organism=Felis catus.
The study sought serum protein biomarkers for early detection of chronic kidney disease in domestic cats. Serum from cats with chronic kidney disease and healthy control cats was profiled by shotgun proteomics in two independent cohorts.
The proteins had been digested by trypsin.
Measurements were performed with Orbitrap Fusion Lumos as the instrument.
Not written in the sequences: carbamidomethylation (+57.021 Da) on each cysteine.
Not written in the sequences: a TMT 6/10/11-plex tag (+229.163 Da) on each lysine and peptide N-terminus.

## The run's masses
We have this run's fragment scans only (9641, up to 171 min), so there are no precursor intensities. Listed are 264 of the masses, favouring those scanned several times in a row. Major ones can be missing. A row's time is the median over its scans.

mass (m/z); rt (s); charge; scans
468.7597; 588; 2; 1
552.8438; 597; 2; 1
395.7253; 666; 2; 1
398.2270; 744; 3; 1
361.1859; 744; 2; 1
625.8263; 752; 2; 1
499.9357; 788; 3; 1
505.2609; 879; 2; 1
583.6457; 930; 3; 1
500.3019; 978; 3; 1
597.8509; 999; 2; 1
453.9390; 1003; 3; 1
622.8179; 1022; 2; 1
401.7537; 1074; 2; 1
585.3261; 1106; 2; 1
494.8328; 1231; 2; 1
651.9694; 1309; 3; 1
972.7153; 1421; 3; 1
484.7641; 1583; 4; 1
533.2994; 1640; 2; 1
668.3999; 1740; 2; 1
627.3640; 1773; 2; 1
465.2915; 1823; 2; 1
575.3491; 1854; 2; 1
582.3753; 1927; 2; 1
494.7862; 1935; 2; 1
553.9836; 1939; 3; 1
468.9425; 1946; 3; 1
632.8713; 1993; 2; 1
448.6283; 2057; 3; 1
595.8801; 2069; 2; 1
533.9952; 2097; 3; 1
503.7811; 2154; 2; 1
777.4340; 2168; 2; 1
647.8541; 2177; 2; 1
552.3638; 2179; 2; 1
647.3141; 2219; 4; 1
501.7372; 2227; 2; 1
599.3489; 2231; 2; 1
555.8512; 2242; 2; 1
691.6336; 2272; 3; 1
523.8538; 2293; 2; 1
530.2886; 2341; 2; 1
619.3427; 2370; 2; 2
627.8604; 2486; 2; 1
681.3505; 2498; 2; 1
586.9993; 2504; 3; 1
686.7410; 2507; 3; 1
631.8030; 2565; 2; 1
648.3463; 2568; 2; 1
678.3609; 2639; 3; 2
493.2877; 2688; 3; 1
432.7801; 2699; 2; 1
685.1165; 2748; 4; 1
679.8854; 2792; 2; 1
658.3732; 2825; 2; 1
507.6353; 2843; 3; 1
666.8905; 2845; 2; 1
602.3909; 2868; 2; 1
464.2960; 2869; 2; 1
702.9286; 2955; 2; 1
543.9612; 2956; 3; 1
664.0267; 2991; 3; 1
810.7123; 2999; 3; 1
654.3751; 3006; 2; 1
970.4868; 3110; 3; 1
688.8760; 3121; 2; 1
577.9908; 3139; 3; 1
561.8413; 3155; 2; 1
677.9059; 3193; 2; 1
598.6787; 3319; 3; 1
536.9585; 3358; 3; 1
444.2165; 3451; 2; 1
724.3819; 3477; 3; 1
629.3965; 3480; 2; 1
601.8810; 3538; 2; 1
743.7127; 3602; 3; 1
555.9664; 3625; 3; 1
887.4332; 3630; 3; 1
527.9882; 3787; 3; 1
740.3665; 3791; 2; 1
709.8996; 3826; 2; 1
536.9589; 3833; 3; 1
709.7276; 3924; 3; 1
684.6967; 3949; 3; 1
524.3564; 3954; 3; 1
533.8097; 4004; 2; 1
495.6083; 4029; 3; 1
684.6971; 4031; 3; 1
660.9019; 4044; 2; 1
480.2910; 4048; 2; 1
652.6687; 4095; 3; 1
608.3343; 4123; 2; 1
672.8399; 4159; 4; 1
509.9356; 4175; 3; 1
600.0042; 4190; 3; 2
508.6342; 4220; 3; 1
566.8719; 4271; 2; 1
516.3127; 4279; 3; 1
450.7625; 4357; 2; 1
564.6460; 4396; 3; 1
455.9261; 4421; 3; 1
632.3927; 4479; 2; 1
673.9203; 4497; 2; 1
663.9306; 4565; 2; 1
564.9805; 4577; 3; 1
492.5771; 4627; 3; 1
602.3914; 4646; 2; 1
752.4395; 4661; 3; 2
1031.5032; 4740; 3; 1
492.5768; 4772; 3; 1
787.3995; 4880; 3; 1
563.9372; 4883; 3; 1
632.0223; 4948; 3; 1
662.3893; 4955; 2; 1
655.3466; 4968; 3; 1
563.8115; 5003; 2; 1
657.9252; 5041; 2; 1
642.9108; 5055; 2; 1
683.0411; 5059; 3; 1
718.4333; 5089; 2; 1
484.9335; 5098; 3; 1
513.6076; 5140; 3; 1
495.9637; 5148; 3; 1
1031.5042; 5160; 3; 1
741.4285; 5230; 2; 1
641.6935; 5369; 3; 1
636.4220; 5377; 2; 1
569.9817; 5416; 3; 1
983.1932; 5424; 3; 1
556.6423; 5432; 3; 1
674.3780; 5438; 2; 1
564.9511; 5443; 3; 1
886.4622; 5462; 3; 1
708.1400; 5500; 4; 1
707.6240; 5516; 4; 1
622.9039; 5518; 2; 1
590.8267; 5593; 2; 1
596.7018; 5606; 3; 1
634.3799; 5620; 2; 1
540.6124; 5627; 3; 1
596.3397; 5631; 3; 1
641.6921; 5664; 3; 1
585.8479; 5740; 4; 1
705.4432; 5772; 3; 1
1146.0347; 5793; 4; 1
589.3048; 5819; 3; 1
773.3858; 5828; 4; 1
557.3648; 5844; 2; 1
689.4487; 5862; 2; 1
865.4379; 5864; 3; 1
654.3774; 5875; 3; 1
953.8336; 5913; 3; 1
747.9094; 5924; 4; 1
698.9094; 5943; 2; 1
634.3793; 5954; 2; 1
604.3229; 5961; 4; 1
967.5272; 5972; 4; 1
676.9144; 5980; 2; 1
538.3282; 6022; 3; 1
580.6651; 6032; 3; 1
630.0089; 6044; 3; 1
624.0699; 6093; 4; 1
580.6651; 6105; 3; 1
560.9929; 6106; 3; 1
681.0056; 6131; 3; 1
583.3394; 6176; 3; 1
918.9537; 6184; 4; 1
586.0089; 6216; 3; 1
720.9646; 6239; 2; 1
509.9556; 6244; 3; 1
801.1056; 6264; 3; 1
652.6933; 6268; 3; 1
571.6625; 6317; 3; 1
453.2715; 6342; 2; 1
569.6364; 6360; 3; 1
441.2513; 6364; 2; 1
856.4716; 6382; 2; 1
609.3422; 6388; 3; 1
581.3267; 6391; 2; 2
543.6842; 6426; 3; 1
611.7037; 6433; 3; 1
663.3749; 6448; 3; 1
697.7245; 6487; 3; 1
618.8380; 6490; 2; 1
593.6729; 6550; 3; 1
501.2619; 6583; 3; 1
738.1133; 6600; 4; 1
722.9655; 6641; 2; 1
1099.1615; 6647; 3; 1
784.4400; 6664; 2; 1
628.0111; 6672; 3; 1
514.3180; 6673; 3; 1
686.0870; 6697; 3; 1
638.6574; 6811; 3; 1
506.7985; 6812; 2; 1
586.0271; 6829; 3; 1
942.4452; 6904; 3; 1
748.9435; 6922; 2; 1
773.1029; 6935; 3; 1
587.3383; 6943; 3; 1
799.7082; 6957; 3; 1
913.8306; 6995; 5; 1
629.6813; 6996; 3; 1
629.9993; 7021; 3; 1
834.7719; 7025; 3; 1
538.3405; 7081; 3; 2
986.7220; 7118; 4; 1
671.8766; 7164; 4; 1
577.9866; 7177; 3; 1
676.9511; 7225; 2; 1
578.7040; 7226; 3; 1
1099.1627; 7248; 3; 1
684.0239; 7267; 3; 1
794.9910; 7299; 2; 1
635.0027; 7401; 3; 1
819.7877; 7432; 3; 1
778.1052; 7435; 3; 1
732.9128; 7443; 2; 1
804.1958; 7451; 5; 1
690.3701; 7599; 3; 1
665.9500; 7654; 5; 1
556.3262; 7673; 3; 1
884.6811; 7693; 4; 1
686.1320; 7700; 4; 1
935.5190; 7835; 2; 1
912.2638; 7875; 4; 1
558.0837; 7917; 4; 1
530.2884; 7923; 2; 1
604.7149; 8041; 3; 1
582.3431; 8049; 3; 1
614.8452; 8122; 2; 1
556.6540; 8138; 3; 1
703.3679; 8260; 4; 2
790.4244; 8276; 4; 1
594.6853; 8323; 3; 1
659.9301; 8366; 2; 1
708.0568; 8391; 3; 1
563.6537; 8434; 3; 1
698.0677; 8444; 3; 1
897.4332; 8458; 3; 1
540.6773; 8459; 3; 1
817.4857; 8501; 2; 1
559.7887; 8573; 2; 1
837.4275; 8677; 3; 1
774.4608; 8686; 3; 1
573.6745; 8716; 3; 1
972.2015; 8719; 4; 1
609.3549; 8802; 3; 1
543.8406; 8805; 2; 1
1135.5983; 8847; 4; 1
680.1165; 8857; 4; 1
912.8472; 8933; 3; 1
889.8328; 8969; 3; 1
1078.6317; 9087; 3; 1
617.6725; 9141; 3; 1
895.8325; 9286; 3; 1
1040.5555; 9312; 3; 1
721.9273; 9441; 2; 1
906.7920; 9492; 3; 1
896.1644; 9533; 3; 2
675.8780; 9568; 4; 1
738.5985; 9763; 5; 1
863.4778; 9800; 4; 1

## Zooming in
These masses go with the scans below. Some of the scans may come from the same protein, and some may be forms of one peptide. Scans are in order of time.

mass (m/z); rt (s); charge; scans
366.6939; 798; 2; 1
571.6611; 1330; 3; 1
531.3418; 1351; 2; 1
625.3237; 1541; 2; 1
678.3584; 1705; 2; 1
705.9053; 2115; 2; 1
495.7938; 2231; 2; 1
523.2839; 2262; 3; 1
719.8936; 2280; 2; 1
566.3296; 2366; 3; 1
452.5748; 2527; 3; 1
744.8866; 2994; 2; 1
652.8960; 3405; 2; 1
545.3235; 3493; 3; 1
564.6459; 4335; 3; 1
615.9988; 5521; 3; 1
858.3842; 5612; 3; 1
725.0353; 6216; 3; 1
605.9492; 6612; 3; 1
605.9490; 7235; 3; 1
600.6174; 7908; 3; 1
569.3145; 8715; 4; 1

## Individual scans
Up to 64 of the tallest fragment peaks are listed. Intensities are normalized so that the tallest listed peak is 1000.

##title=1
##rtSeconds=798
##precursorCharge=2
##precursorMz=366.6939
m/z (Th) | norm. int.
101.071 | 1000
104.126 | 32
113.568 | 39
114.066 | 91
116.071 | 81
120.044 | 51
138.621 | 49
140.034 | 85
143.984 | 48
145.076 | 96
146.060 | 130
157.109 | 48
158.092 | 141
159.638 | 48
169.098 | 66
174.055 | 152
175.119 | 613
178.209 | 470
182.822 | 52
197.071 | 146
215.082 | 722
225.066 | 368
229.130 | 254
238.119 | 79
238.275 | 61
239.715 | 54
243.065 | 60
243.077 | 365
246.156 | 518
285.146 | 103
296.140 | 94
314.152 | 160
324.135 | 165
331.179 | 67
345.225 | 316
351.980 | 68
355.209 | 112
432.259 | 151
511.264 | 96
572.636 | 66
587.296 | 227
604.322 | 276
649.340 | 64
Proposed sequence: no reliable match

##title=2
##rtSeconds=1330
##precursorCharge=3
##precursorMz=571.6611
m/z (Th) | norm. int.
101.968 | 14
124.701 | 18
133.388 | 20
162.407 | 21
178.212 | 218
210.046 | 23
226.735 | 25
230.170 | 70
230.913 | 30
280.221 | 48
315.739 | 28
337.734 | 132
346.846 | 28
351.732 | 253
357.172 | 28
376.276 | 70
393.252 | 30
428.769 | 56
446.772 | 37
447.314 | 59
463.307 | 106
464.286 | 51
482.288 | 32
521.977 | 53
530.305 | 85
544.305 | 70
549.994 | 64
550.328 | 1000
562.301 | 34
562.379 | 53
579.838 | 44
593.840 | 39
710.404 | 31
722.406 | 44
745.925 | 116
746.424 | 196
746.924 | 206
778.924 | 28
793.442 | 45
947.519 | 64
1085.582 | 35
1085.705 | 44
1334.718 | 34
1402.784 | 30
Proposed sequence: KDM(ox)AACVSK (very high)
Peak assignments: 230.17 [tag ion] | 351.73 [b2^2] | 376.28 [y1] | 463.31 [y2] | 550.33 [precursor-CH4SO^3] | 562.38 [y3] | 722.41 [y4] | 793.44 [y5] | 947.52 [y7-CH4SO]

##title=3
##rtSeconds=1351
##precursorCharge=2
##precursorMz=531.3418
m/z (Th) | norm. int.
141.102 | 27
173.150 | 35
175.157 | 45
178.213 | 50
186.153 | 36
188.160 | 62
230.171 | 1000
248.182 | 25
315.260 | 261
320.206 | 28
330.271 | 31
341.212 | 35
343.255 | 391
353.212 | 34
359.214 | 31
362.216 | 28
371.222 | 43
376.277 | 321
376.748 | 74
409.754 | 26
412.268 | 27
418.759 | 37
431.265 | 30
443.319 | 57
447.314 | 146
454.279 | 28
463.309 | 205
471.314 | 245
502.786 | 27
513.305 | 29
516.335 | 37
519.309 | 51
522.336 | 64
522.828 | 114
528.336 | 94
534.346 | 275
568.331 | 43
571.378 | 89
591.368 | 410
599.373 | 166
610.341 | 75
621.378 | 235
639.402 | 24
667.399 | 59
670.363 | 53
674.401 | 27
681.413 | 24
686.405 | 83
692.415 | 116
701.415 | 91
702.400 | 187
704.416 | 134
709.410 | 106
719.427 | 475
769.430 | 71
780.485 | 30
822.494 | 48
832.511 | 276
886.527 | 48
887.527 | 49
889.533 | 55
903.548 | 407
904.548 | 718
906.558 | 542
Proposed sequence: IGAGASK (moderate)
Peak assignments: 230.17 [tag ion] | 315.26 [a1] | 343.26 [b1] | 376.28 [y1] | 443.32 [a3] | 463.31 [y2] | 471.31 [b3] | 516.34 [y3-H2O] | 522.34 [precursor-H2O^2] | 522.83 [precursor-NH3^2] | 528.34 [b4] | 534.35 [y3] | 571.38 [a5] | 591.37 [y4] | 599.37 [b5] | 686.41 [b6] | 701.42 [y6-H2O] | 702.40 [y6-NH3] | 719.43 [y6]

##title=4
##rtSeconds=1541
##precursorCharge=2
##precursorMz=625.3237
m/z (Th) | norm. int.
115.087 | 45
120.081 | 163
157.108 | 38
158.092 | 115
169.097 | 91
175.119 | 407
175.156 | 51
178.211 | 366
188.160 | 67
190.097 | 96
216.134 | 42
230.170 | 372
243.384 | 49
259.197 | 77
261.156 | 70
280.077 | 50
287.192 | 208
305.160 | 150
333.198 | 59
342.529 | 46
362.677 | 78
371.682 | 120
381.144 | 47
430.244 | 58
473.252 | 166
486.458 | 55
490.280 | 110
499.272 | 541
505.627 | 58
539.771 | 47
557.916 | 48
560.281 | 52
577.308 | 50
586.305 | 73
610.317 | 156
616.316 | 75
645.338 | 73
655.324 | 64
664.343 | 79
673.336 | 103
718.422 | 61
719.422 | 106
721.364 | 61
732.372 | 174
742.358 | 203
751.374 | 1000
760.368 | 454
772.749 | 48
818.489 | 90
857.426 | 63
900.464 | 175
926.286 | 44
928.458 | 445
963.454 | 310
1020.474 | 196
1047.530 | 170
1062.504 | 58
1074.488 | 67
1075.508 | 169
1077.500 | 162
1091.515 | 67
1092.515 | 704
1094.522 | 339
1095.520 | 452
Proposed sequence: GPDSSSPAFR (very high)
Peak assignments: 120.08 [immonium F] | 157.11 [y1-H2O] | 158.09 [y1-NH3] | 169.10 [int PA] | 175.12 [y1] | 230.17 [tag ion] | 259.20 [a1] | 287.19 [b1] | 305.16 [y2-NH3] | 473.25 [y4-NH3] | 490.28 [y4] | 499.27 [b3] | 560.28 [y5-NH3] | 577.31 [y5] | 586.31 [b4] | 616.32 [precursor-H2O^2] | 645.34 [a5] | 655.32 [b5-H2O] | 664.34 [y6] | 673.34 [b5] | 732.37 [a6] | 742.36 [b6-H2O] | 751.37 [y7] | 760.37 [b6] | 857.43 [b7] | 900.46 [a8] | 928.46 [b8] | 963.45 [y9]

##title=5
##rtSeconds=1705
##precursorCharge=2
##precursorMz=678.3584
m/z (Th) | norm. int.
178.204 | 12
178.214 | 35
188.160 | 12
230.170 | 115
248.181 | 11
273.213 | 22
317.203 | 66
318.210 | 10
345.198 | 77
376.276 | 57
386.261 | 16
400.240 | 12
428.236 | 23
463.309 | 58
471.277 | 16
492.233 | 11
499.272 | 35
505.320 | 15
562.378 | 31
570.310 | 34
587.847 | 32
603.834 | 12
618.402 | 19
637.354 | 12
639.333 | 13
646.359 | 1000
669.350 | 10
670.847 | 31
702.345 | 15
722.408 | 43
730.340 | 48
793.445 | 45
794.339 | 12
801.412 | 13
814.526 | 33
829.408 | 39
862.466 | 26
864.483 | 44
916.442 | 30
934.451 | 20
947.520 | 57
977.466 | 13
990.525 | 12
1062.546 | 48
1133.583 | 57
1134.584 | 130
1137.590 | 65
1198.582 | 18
Compared with scan 2, the neutral mass is about 357.26 Da lighter. Shared peaks include that scan's y1, y2, y3, y4 and y5.
Proposed sequence: DM(ox)AACVSK (very high)
Peak assignments: 230.17 [tag ion] | 317.20 [a1] | 345.20 [b1] | 376.28 [y1] | 428.24 [b2-CH4SO] | 463.31 [y2] | 492.23 [b2] | 499.27 [b3-CH4SO] | 562.38 [y3] | 570.31 [b4-CH4SO] | 646.36 [precursor-CH4SO^2] | 669.35 [precursor-H2O^2] | 722.41 [y4] | 730.34 [b5-CH4SO] | 793.45 [y5] | 794.34 [b5] | 829.41 [b6-CH4SO] | 864.48 [y6] | 916.44 [b7-CH4SO] | 947.52 [y7-CH4SO]

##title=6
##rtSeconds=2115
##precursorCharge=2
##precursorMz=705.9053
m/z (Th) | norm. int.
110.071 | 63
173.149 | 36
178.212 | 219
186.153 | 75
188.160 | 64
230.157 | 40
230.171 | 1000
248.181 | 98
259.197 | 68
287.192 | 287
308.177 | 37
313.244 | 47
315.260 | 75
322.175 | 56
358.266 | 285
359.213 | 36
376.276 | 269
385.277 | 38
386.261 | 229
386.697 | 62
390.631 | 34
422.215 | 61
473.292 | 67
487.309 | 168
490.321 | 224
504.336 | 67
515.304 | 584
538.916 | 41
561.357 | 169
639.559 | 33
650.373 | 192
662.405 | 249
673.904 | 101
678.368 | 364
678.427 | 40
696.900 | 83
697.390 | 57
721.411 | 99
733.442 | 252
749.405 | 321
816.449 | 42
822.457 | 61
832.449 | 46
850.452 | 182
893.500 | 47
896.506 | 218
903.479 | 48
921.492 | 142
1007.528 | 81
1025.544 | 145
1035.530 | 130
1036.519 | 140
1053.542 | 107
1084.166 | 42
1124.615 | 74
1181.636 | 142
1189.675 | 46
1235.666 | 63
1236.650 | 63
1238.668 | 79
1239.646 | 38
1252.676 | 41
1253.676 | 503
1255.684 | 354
Proposed sequence: GVEYATANK (very high)
Peak assignments: 230.17 [tag ion] | 259.20 [a1] | 287.19 [b1] | 358.27 [a2] | 376.28 [y1] | 386.26 [b2] | 473.29 [y2-NH3] | 487.31 [a3] | 490.32 [y2] | 515.30 [b3] | 561.36 [y3] | 650.37 [a4] | 662.41 [y4] | 678.37 [b4] | 696.90 [precursor-H2O^2] | 697.39 [precursor-NH3^2] | 721.41 [a5] | 733.44 [y5] | 749.41 [b5] | 822.46 [a6] | 832.45 [b6-H2O] | 850.45 [b6] | 893.50 [a7] | 896.51 [y6] | 903.48 [b7-H2O] | 921.49 [b7] | 1025.54 [y7] | 1035.53 [b8] | 1124.62 [y8]

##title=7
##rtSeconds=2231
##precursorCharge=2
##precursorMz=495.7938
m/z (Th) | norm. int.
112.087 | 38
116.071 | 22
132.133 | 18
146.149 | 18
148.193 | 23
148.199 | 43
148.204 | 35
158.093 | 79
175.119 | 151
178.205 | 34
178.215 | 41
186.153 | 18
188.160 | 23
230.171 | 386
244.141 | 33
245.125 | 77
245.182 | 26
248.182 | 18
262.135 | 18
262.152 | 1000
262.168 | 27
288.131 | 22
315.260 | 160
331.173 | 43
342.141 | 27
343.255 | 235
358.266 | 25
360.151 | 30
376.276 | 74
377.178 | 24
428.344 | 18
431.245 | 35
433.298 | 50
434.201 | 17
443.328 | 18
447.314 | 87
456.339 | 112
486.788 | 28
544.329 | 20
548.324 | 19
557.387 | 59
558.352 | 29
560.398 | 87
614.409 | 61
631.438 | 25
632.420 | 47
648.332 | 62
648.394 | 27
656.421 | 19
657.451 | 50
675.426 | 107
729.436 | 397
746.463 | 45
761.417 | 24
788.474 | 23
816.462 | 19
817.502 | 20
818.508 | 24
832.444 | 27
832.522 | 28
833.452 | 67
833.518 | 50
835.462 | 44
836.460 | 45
Proposed sequence: ILTGN(deam)SR (very high)
Peak assignments: 112.09 [immonium R-NH3] | 158.09 [y1-NH3] | 175.12 [y1] | 230.17 [tag ion] | 244.14 [y2-H2O] | 245.13 [y2-NH3] | 262.15 [y2] | 315.26 [a1] | 343.26 [b1] | 360.15 [y3-NH3] | 377.18 [y3] | 428.34 [a2] | 434.20 [y4] | 456.34 [b2] | 486.79 [precursor-H2O^2] | 557.39 [b3] | 614.41 [b4] | 648.33 [y6] | 729.44 [b5] | 788.47 [a6] | 816.46 [b6]

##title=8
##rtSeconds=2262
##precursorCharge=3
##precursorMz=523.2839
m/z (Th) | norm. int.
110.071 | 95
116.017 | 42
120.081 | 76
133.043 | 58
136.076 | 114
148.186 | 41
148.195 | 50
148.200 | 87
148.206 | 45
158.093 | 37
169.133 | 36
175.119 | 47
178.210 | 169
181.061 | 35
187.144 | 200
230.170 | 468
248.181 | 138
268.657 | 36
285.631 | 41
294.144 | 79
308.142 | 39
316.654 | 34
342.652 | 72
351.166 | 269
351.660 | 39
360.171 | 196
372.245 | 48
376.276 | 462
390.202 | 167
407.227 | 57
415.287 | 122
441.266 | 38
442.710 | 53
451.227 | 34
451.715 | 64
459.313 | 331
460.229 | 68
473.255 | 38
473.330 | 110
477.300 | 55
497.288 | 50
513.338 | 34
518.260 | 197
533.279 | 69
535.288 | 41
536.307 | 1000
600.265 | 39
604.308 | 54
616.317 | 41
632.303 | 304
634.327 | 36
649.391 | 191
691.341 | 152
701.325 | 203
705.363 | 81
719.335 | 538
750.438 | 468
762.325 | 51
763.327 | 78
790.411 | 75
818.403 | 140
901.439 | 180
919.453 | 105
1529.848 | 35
Proposed sequence: CQNSVTICK (very high)
Peak assignments: 133.04 [immonium C(cam)] | 230.17 [tag ion] | 268.66 [y2^2] | 376.28 [y1] | 390.20 [b1] | 518.26 [b2] | 536.31 [y2] | 604.31 [a3] | 632.30 [b3] | 649.39 [y3] | 691.34 [a4] | 701.33 [b4-H2O] | 719.34 [b4] | 750.44 [y4] | 790.41 [a5] | 818.40 [b5] | 901.44 [b6-H2O] | 919.45 [b6]

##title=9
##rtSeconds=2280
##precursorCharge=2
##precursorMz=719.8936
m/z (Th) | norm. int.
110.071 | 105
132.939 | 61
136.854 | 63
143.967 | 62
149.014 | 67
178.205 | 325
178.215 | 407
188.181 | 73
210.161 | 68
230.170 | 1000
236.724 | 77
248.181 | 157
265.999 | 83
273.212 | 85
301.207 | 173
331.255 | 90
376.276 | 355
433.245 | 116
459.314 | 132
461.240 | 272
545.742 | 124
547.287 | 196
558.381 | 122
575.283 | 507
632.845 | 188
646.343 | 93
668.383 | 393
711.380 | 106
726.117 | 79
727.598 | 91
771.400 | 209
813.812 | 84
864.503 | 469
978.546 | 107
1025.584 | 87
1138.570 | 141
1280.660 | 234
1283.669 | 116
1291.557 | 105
Proposed sequence: ACNPVYEK (very high)
Peak assignments: 230.17 [tag ion] | 273.21 [a1] | 301.21 [b1] | 376.28 [y1] | 433.25 [a2] | 461.24 [b2] | 547.29 [a3] | 575.28 [b3] | 668.38 [y3] | 711.38 [precursor-NH3^2] | 771.40 [b5] | 864.50 [y5] | 978.55 [y6] | 1138.57 [y7]

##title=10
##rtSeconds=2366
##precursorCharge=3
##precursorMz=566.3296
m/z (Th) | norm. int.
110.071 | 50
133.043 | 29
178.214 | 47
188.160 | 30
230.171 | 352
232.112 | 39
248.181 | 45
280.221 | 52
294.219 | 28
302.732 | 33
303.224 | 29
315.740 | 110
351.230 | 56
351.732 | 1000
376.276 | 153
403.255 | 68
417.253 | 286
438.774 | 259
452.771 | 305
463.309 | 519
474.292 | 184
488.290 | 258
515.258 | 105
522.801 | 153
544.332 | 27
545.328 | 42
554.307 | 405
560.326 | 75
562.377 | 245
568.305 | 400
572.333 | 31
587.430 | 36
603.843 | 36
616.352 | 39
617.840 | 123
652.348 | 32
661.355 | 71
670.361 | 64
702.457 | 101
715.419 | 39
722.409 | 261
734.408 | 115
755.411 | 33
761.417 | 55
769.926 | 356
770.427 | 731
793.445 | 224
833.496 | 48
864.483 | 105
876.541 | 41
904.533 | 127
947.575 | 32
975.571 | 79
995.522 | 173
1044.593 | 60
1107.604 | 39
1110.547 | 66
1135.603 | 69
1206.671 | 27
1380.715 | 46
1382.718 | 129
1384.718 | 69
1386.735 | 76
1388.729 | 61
Compared with scan 2, this peptide measures about 15.99 Da lighter. The peaks in common include that scan's b2^2, y1, y2, y3, y4 and y5.
Proposed sequence: KDMAACVSK (very high)
Peak assignments: 133.04 [immonium C(cam)] | 230.17 [tag ion] | 294.22 [b1^2] | 351.73 [b2^2] | 376.28 [y1] | 417.25 [b3^2] | 452.77 [b4^2] | 463.31 [y2] | 488.29 [b5^2] | 560.33 [precursor-H2O^3] | 562.38 [y3] | 568.31 [b6^2] | 587.43 [b1] | 617.84 [b7^2] | 652.35 [b8-H2O^2] | 661.36 [b8^2] | 702.46 [b2] | 722.41 [y4] | 793.45 [y5] | 833.50 [b3] | 864.48 [y6] | 876.54 [a4] | 904.53 [b4] | 947.58 [a5] | 975.57 [b5] | 995.52 [y7] | 1107.60 [a6] | 1110.55 [y8] | 1135.60 [b6]

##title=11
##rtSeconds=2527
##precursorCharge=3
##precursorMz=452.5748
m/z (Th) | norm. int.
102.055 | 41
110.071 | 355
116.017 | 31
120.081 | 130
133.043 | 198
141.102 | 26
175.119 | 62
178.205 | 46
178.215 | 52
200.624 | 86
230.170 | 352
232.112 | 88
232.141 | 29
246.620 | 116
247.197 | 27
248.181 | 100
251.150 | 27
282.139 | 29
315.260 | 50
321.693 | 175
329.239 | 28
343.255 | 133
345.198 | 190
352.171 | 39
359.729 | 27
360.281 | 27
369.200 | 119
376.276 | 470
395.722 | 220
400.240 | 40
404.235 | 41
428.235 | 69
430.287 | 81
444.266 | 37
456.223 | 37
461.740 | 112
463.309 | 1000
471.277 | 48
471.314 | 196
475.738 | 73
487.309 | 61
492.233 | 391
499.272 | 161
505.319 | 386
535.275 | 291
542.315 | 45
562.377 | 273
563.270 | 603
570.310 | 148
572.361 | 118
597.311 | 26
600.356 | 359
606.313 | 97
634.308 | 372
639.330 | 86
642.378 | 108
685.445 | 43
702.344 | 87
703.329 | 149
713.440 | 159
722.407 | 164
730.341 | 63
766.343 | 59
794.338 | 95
The same neutral mass as scan 5, in a different charge state, but 14 min later. Shared peaks include that scan's b1, b2, b5, y1, y2, y3 and y4.
Proposed sequence: DM(ox)AACVSK (very high)
Peak assignments: 133.04 [immonium C(cam)] | 230.17 [tag ion] | 345.20 [b1] | 376.28 [y1] | 428.24 [b2-CH4SO] | 463.31 [y2] | 492.23 [b2] | 499.27 [b3-CH4SO] | 535.28 [a3] | 562.38 [y3] | 563.27 [b3] | 570.31 [b4-CH4SO] | 606.31 [a4] | 634.31 [b4] | 722.41 [y4] | 730.34 [b5-CH4SO] | 766.34 [a5] | 794.34 [b5]

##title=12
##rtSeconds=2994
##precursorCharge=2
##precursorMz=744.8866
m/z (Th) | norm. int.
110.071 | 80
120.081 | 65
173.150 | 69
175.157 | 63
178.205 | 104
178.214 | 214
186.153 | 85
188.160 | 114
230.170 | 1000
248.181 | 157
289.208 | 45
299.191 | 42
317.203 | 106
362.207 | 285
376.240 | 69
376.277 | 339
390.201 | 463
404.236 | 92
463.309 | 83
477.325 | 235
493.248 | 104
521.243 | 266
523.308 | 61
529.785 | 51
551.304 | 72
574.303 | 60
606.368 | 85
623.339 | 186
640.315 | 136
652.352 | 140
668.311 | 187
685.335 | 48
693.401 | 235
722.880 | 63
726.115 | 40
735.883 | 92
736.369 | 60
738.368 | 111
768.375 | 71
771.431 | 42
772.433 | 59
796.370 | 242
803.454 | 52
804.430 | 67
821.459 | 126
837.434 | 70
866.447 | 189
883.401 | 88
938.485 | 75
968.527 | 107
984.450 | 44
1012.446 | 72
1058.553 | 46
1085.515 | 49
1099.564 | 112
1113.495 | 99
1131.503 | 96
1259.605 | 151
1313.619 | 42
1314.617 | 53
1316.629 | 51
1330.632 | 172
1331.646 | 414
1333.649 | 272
Proposed sequence: CMFQSETK (very high)
Peak assignments: 120.08 [immonium F] | 230.17 [tag ion] | 362.21 [a1] | 376.28 [y1] | 390.20 [b1] | 477.33 [y2] | 493.25 [a2] | 521.24 [b2] | 606.37 [y3] | 640.32 [a3] | 668.31 [b3] | 693.40 [y4] | 735.88 [precursor-H2O^2] | 736.37 [precursor-NH3^2] | 768.38 [a4] | 796.37 [b4] | 803.45 [y5-H2O] | 804.43 [y5-NH3] | 821.46 [y5] | 883.40 [b5] | 968.53 [y6] | 984.45 [a6] | 1012.45 [b6] | 1099.56 [y7] | 1113.50 [b7]

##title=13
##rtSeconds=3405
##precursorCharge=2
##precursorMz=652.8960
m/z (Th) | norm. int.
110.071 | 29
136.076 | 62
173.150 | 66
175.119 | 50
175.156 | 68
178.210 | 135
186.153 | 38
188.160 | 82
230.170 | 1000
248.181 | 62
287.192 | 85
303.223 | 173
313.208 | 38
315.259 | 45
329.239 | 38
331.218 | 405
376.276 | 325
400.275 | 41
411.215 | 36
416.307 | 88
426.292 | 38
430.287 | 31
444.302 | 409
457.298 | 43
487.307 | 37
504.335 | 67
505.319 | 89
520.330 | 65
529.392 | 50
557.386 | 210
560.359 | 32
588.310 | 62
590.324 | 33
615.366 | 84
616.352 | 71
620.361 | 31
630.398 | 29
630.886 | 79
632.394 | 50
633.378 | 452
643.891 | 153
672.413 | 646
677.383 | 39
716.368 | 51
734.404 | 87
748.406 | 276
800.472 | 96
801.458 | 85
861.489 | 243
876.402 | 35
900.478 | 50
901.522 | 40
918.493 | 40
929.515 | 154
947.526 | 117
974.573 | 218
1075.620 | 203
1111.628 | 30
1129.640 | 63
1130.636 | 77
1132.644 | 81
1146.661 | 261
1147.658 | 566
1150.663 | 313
Proposed sequence: TLLDQQ(deam)K (moderate) / TLLDQ(deam)QK (very low)
The doubt is over which residue is modified.
Peak assignments for the leading candidate: 230.17 [tag ion] | 303.22 [a1] | 331.22 [b1] | 376.28 [y1] | 416.31 [a2] | 426.29 [b2-H2O] | 444.30 [b2] | 487.31 [y2-H2O] | 505.32 [y2] | 529.39 [a3] | 557.39 [b3] | 615.37 [y3-H2O] | 616.35 [y3-NH3] | 633.38 [y3] | 643.89 [precursor-H2O^2] | 672.41 [b4] | 748.41 [y4] | 800.47 [b5] | 861.49 [y5] | 901.52 [a6] | 929.52 [b6] | 974.57 [y6]

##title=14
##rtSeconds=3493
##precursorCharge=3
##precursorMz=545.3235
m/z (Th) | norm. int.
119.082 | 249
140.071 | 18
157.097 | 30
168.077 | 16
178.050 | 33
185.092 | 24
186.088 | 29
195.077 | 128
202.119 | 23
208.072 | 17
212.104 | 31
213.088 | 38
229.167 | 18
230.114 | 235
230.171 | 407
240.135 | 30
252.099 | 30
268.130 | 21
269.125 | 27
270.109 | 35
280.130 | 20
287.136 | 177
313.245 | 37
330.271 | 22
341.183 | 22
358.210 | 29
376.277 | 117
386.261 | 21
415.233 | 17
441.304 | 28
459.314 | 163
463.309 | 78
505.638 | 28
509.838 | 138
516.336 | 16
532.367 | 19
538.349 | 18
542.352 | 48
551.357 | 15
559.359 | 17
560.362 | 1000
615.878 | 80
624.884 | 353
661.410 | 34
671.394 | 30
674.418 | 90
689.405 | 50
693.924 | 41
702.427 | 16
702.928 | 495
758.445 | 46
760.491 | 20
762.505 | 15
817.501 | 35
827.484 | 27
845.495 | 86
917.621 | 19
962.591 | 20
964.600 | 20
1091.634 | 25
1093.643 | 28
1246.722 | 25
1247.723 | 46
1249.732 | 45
Proposed sequence: not identified

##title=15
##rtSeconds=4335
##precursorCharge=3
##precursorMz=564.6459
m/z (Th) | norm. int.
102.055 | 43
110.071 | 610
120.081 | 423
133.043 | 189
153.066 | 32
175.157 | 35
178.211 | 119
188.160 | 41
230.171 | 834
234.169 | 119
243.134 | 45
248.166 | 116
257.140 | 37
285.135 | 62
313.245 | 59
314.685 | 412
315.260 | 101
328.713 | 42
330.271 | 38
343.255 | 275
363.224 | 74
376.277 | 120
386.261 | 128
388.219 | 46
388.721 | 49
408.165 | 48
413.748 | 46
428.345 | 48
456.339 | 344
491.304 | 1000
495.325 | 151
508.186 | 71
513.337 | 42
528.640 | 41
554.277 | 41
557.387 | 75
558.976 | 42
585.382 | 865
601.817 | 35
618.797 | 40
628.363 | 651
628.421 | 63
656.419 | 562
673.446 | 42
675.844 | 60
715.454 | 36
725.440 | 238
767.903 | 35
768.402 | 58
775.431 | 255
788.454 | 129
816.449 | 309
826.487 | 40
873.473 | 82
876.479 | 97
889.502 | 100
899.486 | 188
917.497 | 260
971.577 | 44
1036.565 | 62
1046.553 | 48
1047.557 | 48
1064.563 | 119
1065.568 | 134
Proposed sequence: LLEACTFHKD (very high)
Peak assignments: 102.06 [immonium E] | 110.07 [immonium H] | 120.08 [immonium F] | 133.04 [immonium C(cam)] | 230.17 [tag ion] | 243.13 [int LE] | 257.14 [int FH-CO] | 285.14 [int FH] | 314.69 [y3^2] | 315.26 [a1] | 343.26 [b1] | 388.22 [y4^2] | 428.35 [a2] | 456.34 [b2] | 491.30 [y2] | 495.33 [int HK] | 554.28 [y7^2] | 557.39 [a3] | 558.98 [precursor-NH3^3] | 585.38 [b3] | 618.80 [y8^2] | 628.36 [y3] | 628.42 [a4] | 656.42 [b4] | 775.43 [y4] | 788.45 [a5] | 816.45 [b5] | 876.48 [y5] | 889.50 [a6] | 899.49 [b6-H2O] | 917.50 [b6] | 1036.57 [a7] | 1046.55 [b7-H2O] | 1047.56 [b7-H2O+i] | 1064.56 [b7] | 1065.57 [b7+i]

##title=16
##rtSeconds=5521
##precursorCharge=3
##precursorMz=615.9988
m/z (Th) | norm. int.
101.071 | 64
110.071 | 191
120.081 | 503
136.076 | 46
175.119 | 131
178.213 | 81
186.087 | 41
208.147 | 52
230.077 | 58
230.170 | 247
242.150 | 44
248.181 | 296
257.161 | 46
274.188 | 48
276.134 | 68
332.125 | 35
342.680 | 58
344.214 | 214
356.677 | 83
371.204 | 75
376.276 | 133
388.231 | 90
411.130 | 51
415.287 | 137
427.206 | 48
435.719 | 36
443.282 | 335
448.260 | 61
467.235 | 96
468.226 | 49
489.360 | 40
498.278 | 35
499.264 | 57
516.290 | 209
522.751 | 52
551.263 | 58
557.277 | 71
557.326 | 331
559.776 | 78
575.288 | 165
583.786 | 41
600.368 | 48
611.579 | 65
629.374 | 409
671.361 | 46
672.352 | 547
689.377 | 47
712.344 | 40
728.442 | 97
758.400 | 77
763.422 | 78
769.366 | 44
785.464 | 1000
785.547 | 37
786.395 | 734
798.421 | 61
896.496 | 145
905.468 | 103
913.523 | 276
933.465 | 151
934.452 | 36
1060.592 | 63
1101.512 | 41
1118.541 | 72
Proposed sequence: GGVNDNFQGVLQNVR (very high)
Peak assignments: 101.07 [immonium Q] | 120.08 [immonium F] | 175.12 [y1] | 186.09 [int QG] | 230.08 [int ND] | 230.17 [tag ion] | 242.15 [int LQ] | 257.16 [y2-NH3] | 274.19 [y2] | 276.13 [int FQ] | 344.21 [b2] | 371.20 [y3-NH3] | 388.23 [y3] | 415.29 [a3] | 443.28 [b3] | 498.28 [y4-H2O] | 499.26 [y4-NH3] | 516.29 [y4] | 557.33 [b4] | 629.37 [y5] | 672.35 [b5] | 728.44 [y6] | 758.40 [a6] | 769.37 [b6-NH3] | 785.46 [y7] | 786.40 [b6] | 896.50 [y8-NH3] | 905.47 [a7] | 913.52 [y8] | 933.47 [b7] | 1060.59 [y9] | 1101.51 [b9-NH3] | 1118.54 [b9]

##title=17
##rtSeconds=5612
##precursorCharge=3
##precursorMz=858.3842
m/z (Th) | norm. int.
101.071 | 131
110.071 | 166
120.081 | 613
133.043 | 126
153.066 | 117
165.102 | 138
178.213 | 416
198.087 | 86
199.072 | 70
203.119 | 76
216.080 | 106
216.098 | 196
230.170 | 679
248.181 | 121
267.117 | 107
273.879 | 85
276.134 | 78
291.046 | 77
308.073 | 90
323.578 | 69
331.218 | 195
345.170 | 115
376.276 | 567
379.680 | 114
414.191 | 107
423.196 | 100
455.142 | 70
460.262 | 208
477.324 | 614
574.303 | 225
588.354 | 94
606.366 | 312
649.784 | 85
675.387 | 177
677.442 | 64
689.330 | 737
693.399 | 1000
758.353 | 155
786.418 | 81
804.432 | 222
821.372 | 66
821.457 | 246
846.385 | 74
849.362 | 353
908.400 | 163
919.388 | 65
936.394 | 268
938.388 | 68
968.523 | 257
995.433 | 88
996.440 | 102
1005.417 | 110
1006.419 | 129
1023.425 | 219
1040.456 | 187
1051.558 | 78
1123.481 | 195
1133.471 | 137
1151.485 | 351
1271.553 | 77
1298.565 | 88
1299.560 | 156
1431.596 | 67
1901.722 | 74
Against scan 12, the neutral mass is about 1084.37 Da heavier. Shared peaks include scan 12's y1, y2, y3, y4, y5 and y6.
Proposed sequence: TENDCSSQFCM(ox)FQSETK (very high)
Peak assignments: 101.07 [immonium Q] | 120.08 [immonium F] | 133.04 [immonium C(cam)] | 198.09 [int SQ-H2O] | 216.10 [int SQ] | 230.17 [tag ion] | 276.13 [int QF] | 308.07 [int CM(ox)] | 331.22 [b1] | 376.28 [y1] | 455.14 [int FCM(ox)] | 460.26 [b2] | 477.32 [y2] | 574.30 [b3] | 588.35 [y3-H2O] | 606.37 [y3] | 675.39 [y4-H2O] | 689.33 [b4] | 693.40 [y4] | 804.43 [y5-NH3] | 821.37 [a5] | 821.46 [y5] | 849.36 [b5] | 908.40 [a6] | 936.39 [b6] | 968.52 [y6] | 995.43 [a7] | 996.44 [a7+i] | 1005.42 [b7-H2O] | 1006.42 [b7-H2O+i] | 1023.43 [b7] | 1051.56 [y7-CH4SO] | 1133.47 [b8-H2O] | 1151.49 [b8]

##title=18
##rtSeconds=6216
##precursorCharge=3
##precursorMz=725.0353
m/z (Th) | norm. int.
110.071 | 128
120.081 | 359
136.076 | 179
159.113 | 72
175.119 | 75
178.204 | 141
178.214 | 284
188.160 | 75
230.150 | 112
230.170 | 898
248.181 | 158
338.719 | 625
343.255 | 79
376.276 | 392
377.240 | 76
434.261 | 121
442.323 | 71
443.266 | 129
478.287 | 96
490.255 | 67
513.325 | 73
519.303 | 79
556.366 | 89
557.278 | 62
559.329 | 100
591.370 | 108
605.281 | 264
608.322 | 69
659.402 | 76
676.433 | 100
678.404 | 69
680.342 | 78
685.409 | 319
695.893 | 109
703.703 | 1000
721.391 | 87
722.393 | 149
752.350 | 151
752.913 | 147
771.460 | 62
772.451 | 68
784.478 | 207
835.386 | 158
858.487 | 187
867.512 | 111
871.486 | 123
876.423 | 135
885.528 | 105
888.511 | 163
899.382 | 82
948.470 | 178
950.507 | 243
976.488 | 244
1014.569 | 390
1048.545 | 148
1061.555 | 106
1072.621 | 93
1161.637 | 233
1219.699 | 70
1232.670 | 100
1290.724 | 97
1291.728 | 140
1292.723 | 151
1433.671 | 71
Proposed sequence: MEDFM(ox)LLCPDGSRK (very high)
Peak assignments: 120.08 [immonium F] | 230.17 [tag ion] | 338.72 [y4^2] | 376.28 [y1] | 490.26 [b2] | 605.28 [b3] | 659.40 [y4-NH3] | 676.43 [y4] | 703.70 [precursor-CH4SO^3] | 752.35 [b4] | 835.39 [b5-CH4SO] | 871.49 [y6-NH3] | 888.51 [y6] | 899.38 [b5] | 948.47 [b6-CH4SO] | 1048.55 [y7] | 1061.56 [b7-CH4SO] | 1161.64 [y8] | 1433.67 [b10-CH4SO]

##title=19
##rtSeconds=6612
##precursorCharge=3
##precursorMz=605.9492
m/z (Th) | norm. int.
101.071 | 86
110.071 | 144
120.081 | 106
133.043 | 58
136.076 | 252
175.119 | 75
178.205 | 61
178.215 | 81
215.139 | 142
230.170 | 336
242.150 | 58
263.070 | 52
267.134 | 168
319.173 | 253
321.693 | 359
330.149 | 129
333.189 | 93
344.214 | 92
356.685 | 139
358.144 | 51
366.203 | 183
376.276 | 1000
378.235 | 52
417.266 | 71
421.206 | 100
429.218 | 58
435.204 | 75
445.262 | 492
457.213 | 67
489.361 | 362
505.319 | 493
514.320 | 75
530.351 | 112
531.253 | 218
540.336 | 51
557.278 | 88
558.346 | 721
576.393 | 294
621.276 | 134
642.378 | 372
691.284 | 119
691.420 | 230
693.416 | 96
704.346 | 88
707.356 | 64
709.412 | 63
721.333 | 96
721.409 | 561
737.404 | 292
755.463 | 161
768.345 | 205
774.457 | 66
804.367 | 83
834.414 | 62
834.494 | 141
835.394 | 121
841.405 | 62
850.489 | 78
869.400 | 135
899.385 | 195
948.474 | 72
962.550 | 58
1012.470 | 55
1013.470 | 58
Against scan 18, this peptide measures about 357.26 Da lighter. The peaks in common include scan 18's b5. Moved by the same mass: that scan's y4 to 319.17 (y3 here), y6 to 531.25 (y5 here), y7 to 691.28 (y6 here), y8 to 804.37 (y7 here).
Proposed sequence: M(ox)EDFMLLCPDGSR (high)
Peak assignments: 120.08 [immonium F] | 133.04 [immonium C(cam)] | 175.12 [y1] | 230.17 [tag ion] | 319.17 [y3] | 531.25 [y5] | 557.28 [b3-CH4SO] | 621.28 [b3] | 691.28 [y6] | 704.35 [b4-CH4SO] | 768.35 [b4] | 804.37 [y7] | 899.39 [b5] | 948.47 [b6-CH4SO] | 1012.47 [b6] | 1013.47 [b6+i]

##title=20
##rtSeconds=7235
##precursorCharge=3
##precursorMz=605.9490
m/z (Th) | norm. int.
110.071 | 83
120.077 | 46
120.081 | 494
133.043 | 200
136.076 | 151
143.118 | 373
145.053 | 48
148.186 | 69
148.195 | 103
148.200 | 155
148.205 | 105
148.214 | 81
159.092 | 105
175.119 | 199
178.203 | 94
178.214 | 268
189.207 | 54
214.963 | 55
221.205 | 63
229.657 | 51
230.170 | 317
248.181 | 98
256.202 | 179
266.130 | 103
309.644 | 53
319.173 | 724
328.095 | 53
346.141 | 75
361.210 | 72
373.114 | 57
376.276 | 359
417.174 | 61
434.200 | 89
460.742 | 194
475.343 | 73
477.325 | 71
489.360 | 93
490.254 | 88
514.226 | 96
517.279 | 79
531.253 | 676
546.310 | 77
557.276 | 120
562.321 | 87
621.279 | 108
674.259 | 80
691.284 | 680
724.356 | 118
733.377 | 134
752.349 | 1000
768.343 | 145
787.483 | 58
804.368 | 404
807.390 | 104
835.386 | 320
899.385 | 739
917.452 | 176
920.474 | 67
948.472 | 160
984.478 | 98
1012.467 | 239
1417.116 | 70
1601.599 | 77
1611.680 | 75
The same precursor as scan 19, but 10 min later. A modification may sit on another residue here, which would move the fragments between the two sites. Recurring here: scan 19's b5, b6, y1, y3, y5, y6 and y7.
Proposed sequence: MEDFM(ox)LLCPDGSR (high)
Peak assignments: 120.08 [immonium F] | 133.04 [immonium C(cam)] | 175.12 [y1] | 230.17 [tag ion] | 266.13 [y5^2] | 319.17 [y3] | 346.14 [y6^2] | 361.21 [b1] | 417.17 [y4-NH3] | 434.20 [y4] | 490.25 [b2] | 514.23 [y5-NH3] | 531.25 [y5] | 674.26 [y6-NH3] | 691.28 [y6] | 724.36 [a4] | 752.35 [b4] | 804.37 [y7] | 835.39 [b5-CH4SO] | 899.39 [b5] | 917.45 [y8] | 948.47 [b6-CH4SO] | 984.48 [a6] | 1012.47 [b6]

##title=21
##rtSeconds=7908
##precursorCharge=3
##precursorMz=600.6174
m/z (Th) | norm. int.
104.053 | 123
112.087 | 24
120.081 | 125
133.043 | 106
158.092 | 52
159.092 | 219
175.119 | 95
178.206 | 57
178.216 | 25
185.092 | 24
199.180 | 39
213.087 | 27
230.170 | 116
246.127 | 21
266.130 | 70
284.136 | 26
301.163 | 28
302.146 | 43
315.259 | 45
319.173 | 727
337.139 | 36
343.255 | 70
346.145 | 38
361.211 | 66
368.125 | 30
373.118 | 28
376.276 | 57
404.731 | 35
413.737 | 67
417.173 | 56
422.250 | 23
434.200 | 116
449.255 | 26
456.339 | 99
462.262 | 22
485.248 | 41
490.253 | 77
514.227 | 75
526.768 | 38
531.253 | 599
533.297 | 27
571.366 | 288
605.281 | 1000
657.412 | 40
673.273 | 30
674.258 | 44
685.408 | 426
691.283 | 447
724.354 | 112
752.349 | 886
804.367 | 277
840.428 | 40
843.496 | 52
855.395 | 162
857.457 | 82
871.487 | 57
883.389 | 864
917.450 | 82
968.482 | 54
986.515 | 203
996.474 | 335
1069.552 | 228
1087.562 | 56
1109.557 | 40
Compared with scan 20, this peptide measures about 15.99 Da lighter. The peaks in common include scan 20's y3, y4, y5, y5^2, y6, y6^2, y7 and y8. Moved by the same mass: that scan's b5 to 883.39, b6 to 996.47.
Proposed sequence: MEDFMLLCPDGSR (very high)
Peak assignments: 104.05 [immonium M] | 112.09 [immonium R-NH3] | 120.08 [immonium F] | 133.04 [immonium C(cam)] | 158.09 [y1-NH3] | 175.12 [y1] | 185.09 [int PD-CO] | 213.09 [int PD] | 230.17 [tag ion] | 266.13 [y5^2] | 301.16 [y3-H2O] | 302.15 [y3-NH3] | 319.17 [y3] | 337.14 [y6-H2O^2] | 346.15 [y6^2] | 361.21 [b1] | 373.12 [int CPD] | 417.17 [y4-NH3] | 434.20 [y4] | 462.26 [a2] | 490.25 [b2] | 514.23 [y5-NH3] | 531.25 [y5] | 605.28 [b3] | 673.27 [y6-H2O] | 674.26 [y6-NH3] | 691.28 [y6] | 724.35 [a4] | 752.35 [b4] | 804.37 [y7] | 855.40 [a5] | 883.39 [b5] | 917.45 [y8] | 968.48 [a6] | 996.47 [b6] | 1109.56 [b7]

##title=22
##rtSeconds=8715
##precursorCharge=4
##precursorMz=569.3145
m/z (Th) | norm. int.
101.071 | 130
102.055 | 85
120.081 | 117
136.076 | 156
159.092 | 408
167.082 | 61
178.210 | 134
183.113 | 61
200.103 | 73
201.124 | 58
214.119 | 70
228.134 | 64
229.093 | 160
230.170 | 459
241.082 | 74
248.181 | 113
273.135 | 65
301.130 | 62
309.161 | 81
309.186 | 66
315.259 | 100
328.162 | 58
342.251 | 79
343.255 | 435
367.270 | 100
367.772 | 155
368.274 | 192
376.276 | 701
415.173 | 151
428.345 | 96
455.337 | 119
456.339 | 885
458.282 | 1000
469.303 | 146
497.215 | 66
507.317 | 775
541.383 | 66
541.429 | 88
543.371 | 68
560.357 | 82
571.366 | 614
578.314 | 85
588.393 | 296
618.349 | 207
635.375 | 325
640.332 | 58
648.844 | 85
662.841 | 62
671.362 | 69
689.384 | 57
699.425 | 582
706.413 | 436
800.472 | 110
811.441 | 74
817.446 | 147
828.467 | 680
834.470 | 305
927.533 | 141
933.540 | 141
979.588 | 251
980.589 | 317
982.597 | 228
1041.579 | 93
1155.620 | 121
Proposed sequence: VDLQEINNWVQAQMK (very high)
Peak assignments: 101.07 [immonium Q] | 102.06 [immonium E] | 159.09 [immonium W] | 230.17 [tag ion] | 328.16 [int QAQ] | 376.28 [y1] | 415.17 [int NNW] | 507.32 [y2] | 618.35 [y3-NH3] | 635.38 [y3] | 689.38 [y4-NH3] | 706.41 [y4] | 817.45 [y5-NH3] | 834.47 [y5] | 927.53 [b6] | 933.54 [y6] | 1041.58 [b7] | 1155.62 [b8]

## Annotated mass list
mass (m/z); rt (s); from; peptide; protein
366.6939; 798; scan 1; unlabelled; -
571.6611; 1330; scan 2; KDM(ox)AACVSK; Serotransferrin (A0ABI7XZV6)
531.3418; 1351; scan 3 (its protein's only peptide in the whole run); IGAGASK (uncertain); ARHGAP17, if the peptide is right (rests on one peptide)
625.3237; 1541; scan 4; GPDSSSPAFR; THBS1
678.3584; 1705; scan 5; DM(ox)AACVSK; Serotransferrin (A0ABI7XZV6)
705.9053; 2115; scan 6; GVEYATANK; THBS1
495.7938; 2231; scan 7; ILTGN(deam)SR; SERPINF1 of Bos taurus, a contaminant
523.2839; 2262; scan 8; CQNSVTICK; THBS1
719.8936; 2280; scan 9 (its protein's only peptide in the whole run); ACNPVYEK; JAG2 (rests on one peptide)
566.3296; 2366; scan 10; KDMAACVSK; Serotransferrin (A0ABI7XZV6)
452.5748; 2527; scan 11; DM(ox)AACVSK; Serotransferrin (A0ABI7XZV6)
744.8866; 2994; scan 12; CMFQSETK; Serotransferrin (A0ABI7XZV6)
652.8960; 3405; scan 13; TLLDQQ(deam)K (site uncertain); Serotransferrin (A0ABI7XZV6)
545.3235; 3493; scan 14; unlabelled; -
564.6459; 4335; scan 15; LLEACTFHKD; Serotransferrin (A0ABI7XZV6)
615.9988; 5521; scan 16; GGVNDNFQGVLQNVR; THBS1
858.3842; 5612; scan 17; TENDCSSQFCM(ox)FQSETK; Serotransferrin (A0ABI7XZV6)
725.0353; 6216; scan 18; MEDFM(ox)LLCPDGSRK; Serotransferrin (A0ABI7XZV6)
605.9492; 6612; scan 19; M(ox)EDFMLLCPDGSR; Serotransferrin (A0ABI7XZV6)
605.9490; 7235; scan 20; MEDFM(ox)LLCPDGSR; Serotransferrin (A0ABI7XZV6)
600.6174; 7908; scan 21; MEDFMLLCPDGSR; Serotransferrin (A0ABI7XZV6)
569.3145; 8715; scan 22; VDLQEINNWVQAQMK; SERPINF1 of Bos taurus, a contaminant

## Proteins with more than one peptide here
- Scans 2, 5, 10, 11, 12, 13, 15, 17, 18, 19, 20 and 21: 8 peptides of Serotransferrin (TF, A0ABI7XZV6). These scans cover residues 585-598, 620-635, 640-656 and 699-708 of its 708 residues.
- Scans 4, 6, 8 and 16: 4 peptides of Thrombospondin 1 (THBS1, A0ABI7YQD1). These scans cover residues 51-60, 202-216, 341-349 and 633-641 of its 1170 residues.
- Scans 7 and 22: 2 peptides of Pigment epithelium-derived factor (SERPINF1, Q95121, Bos taurus), a common contaminant. These scans cover residues 166-187 of its 416 residues.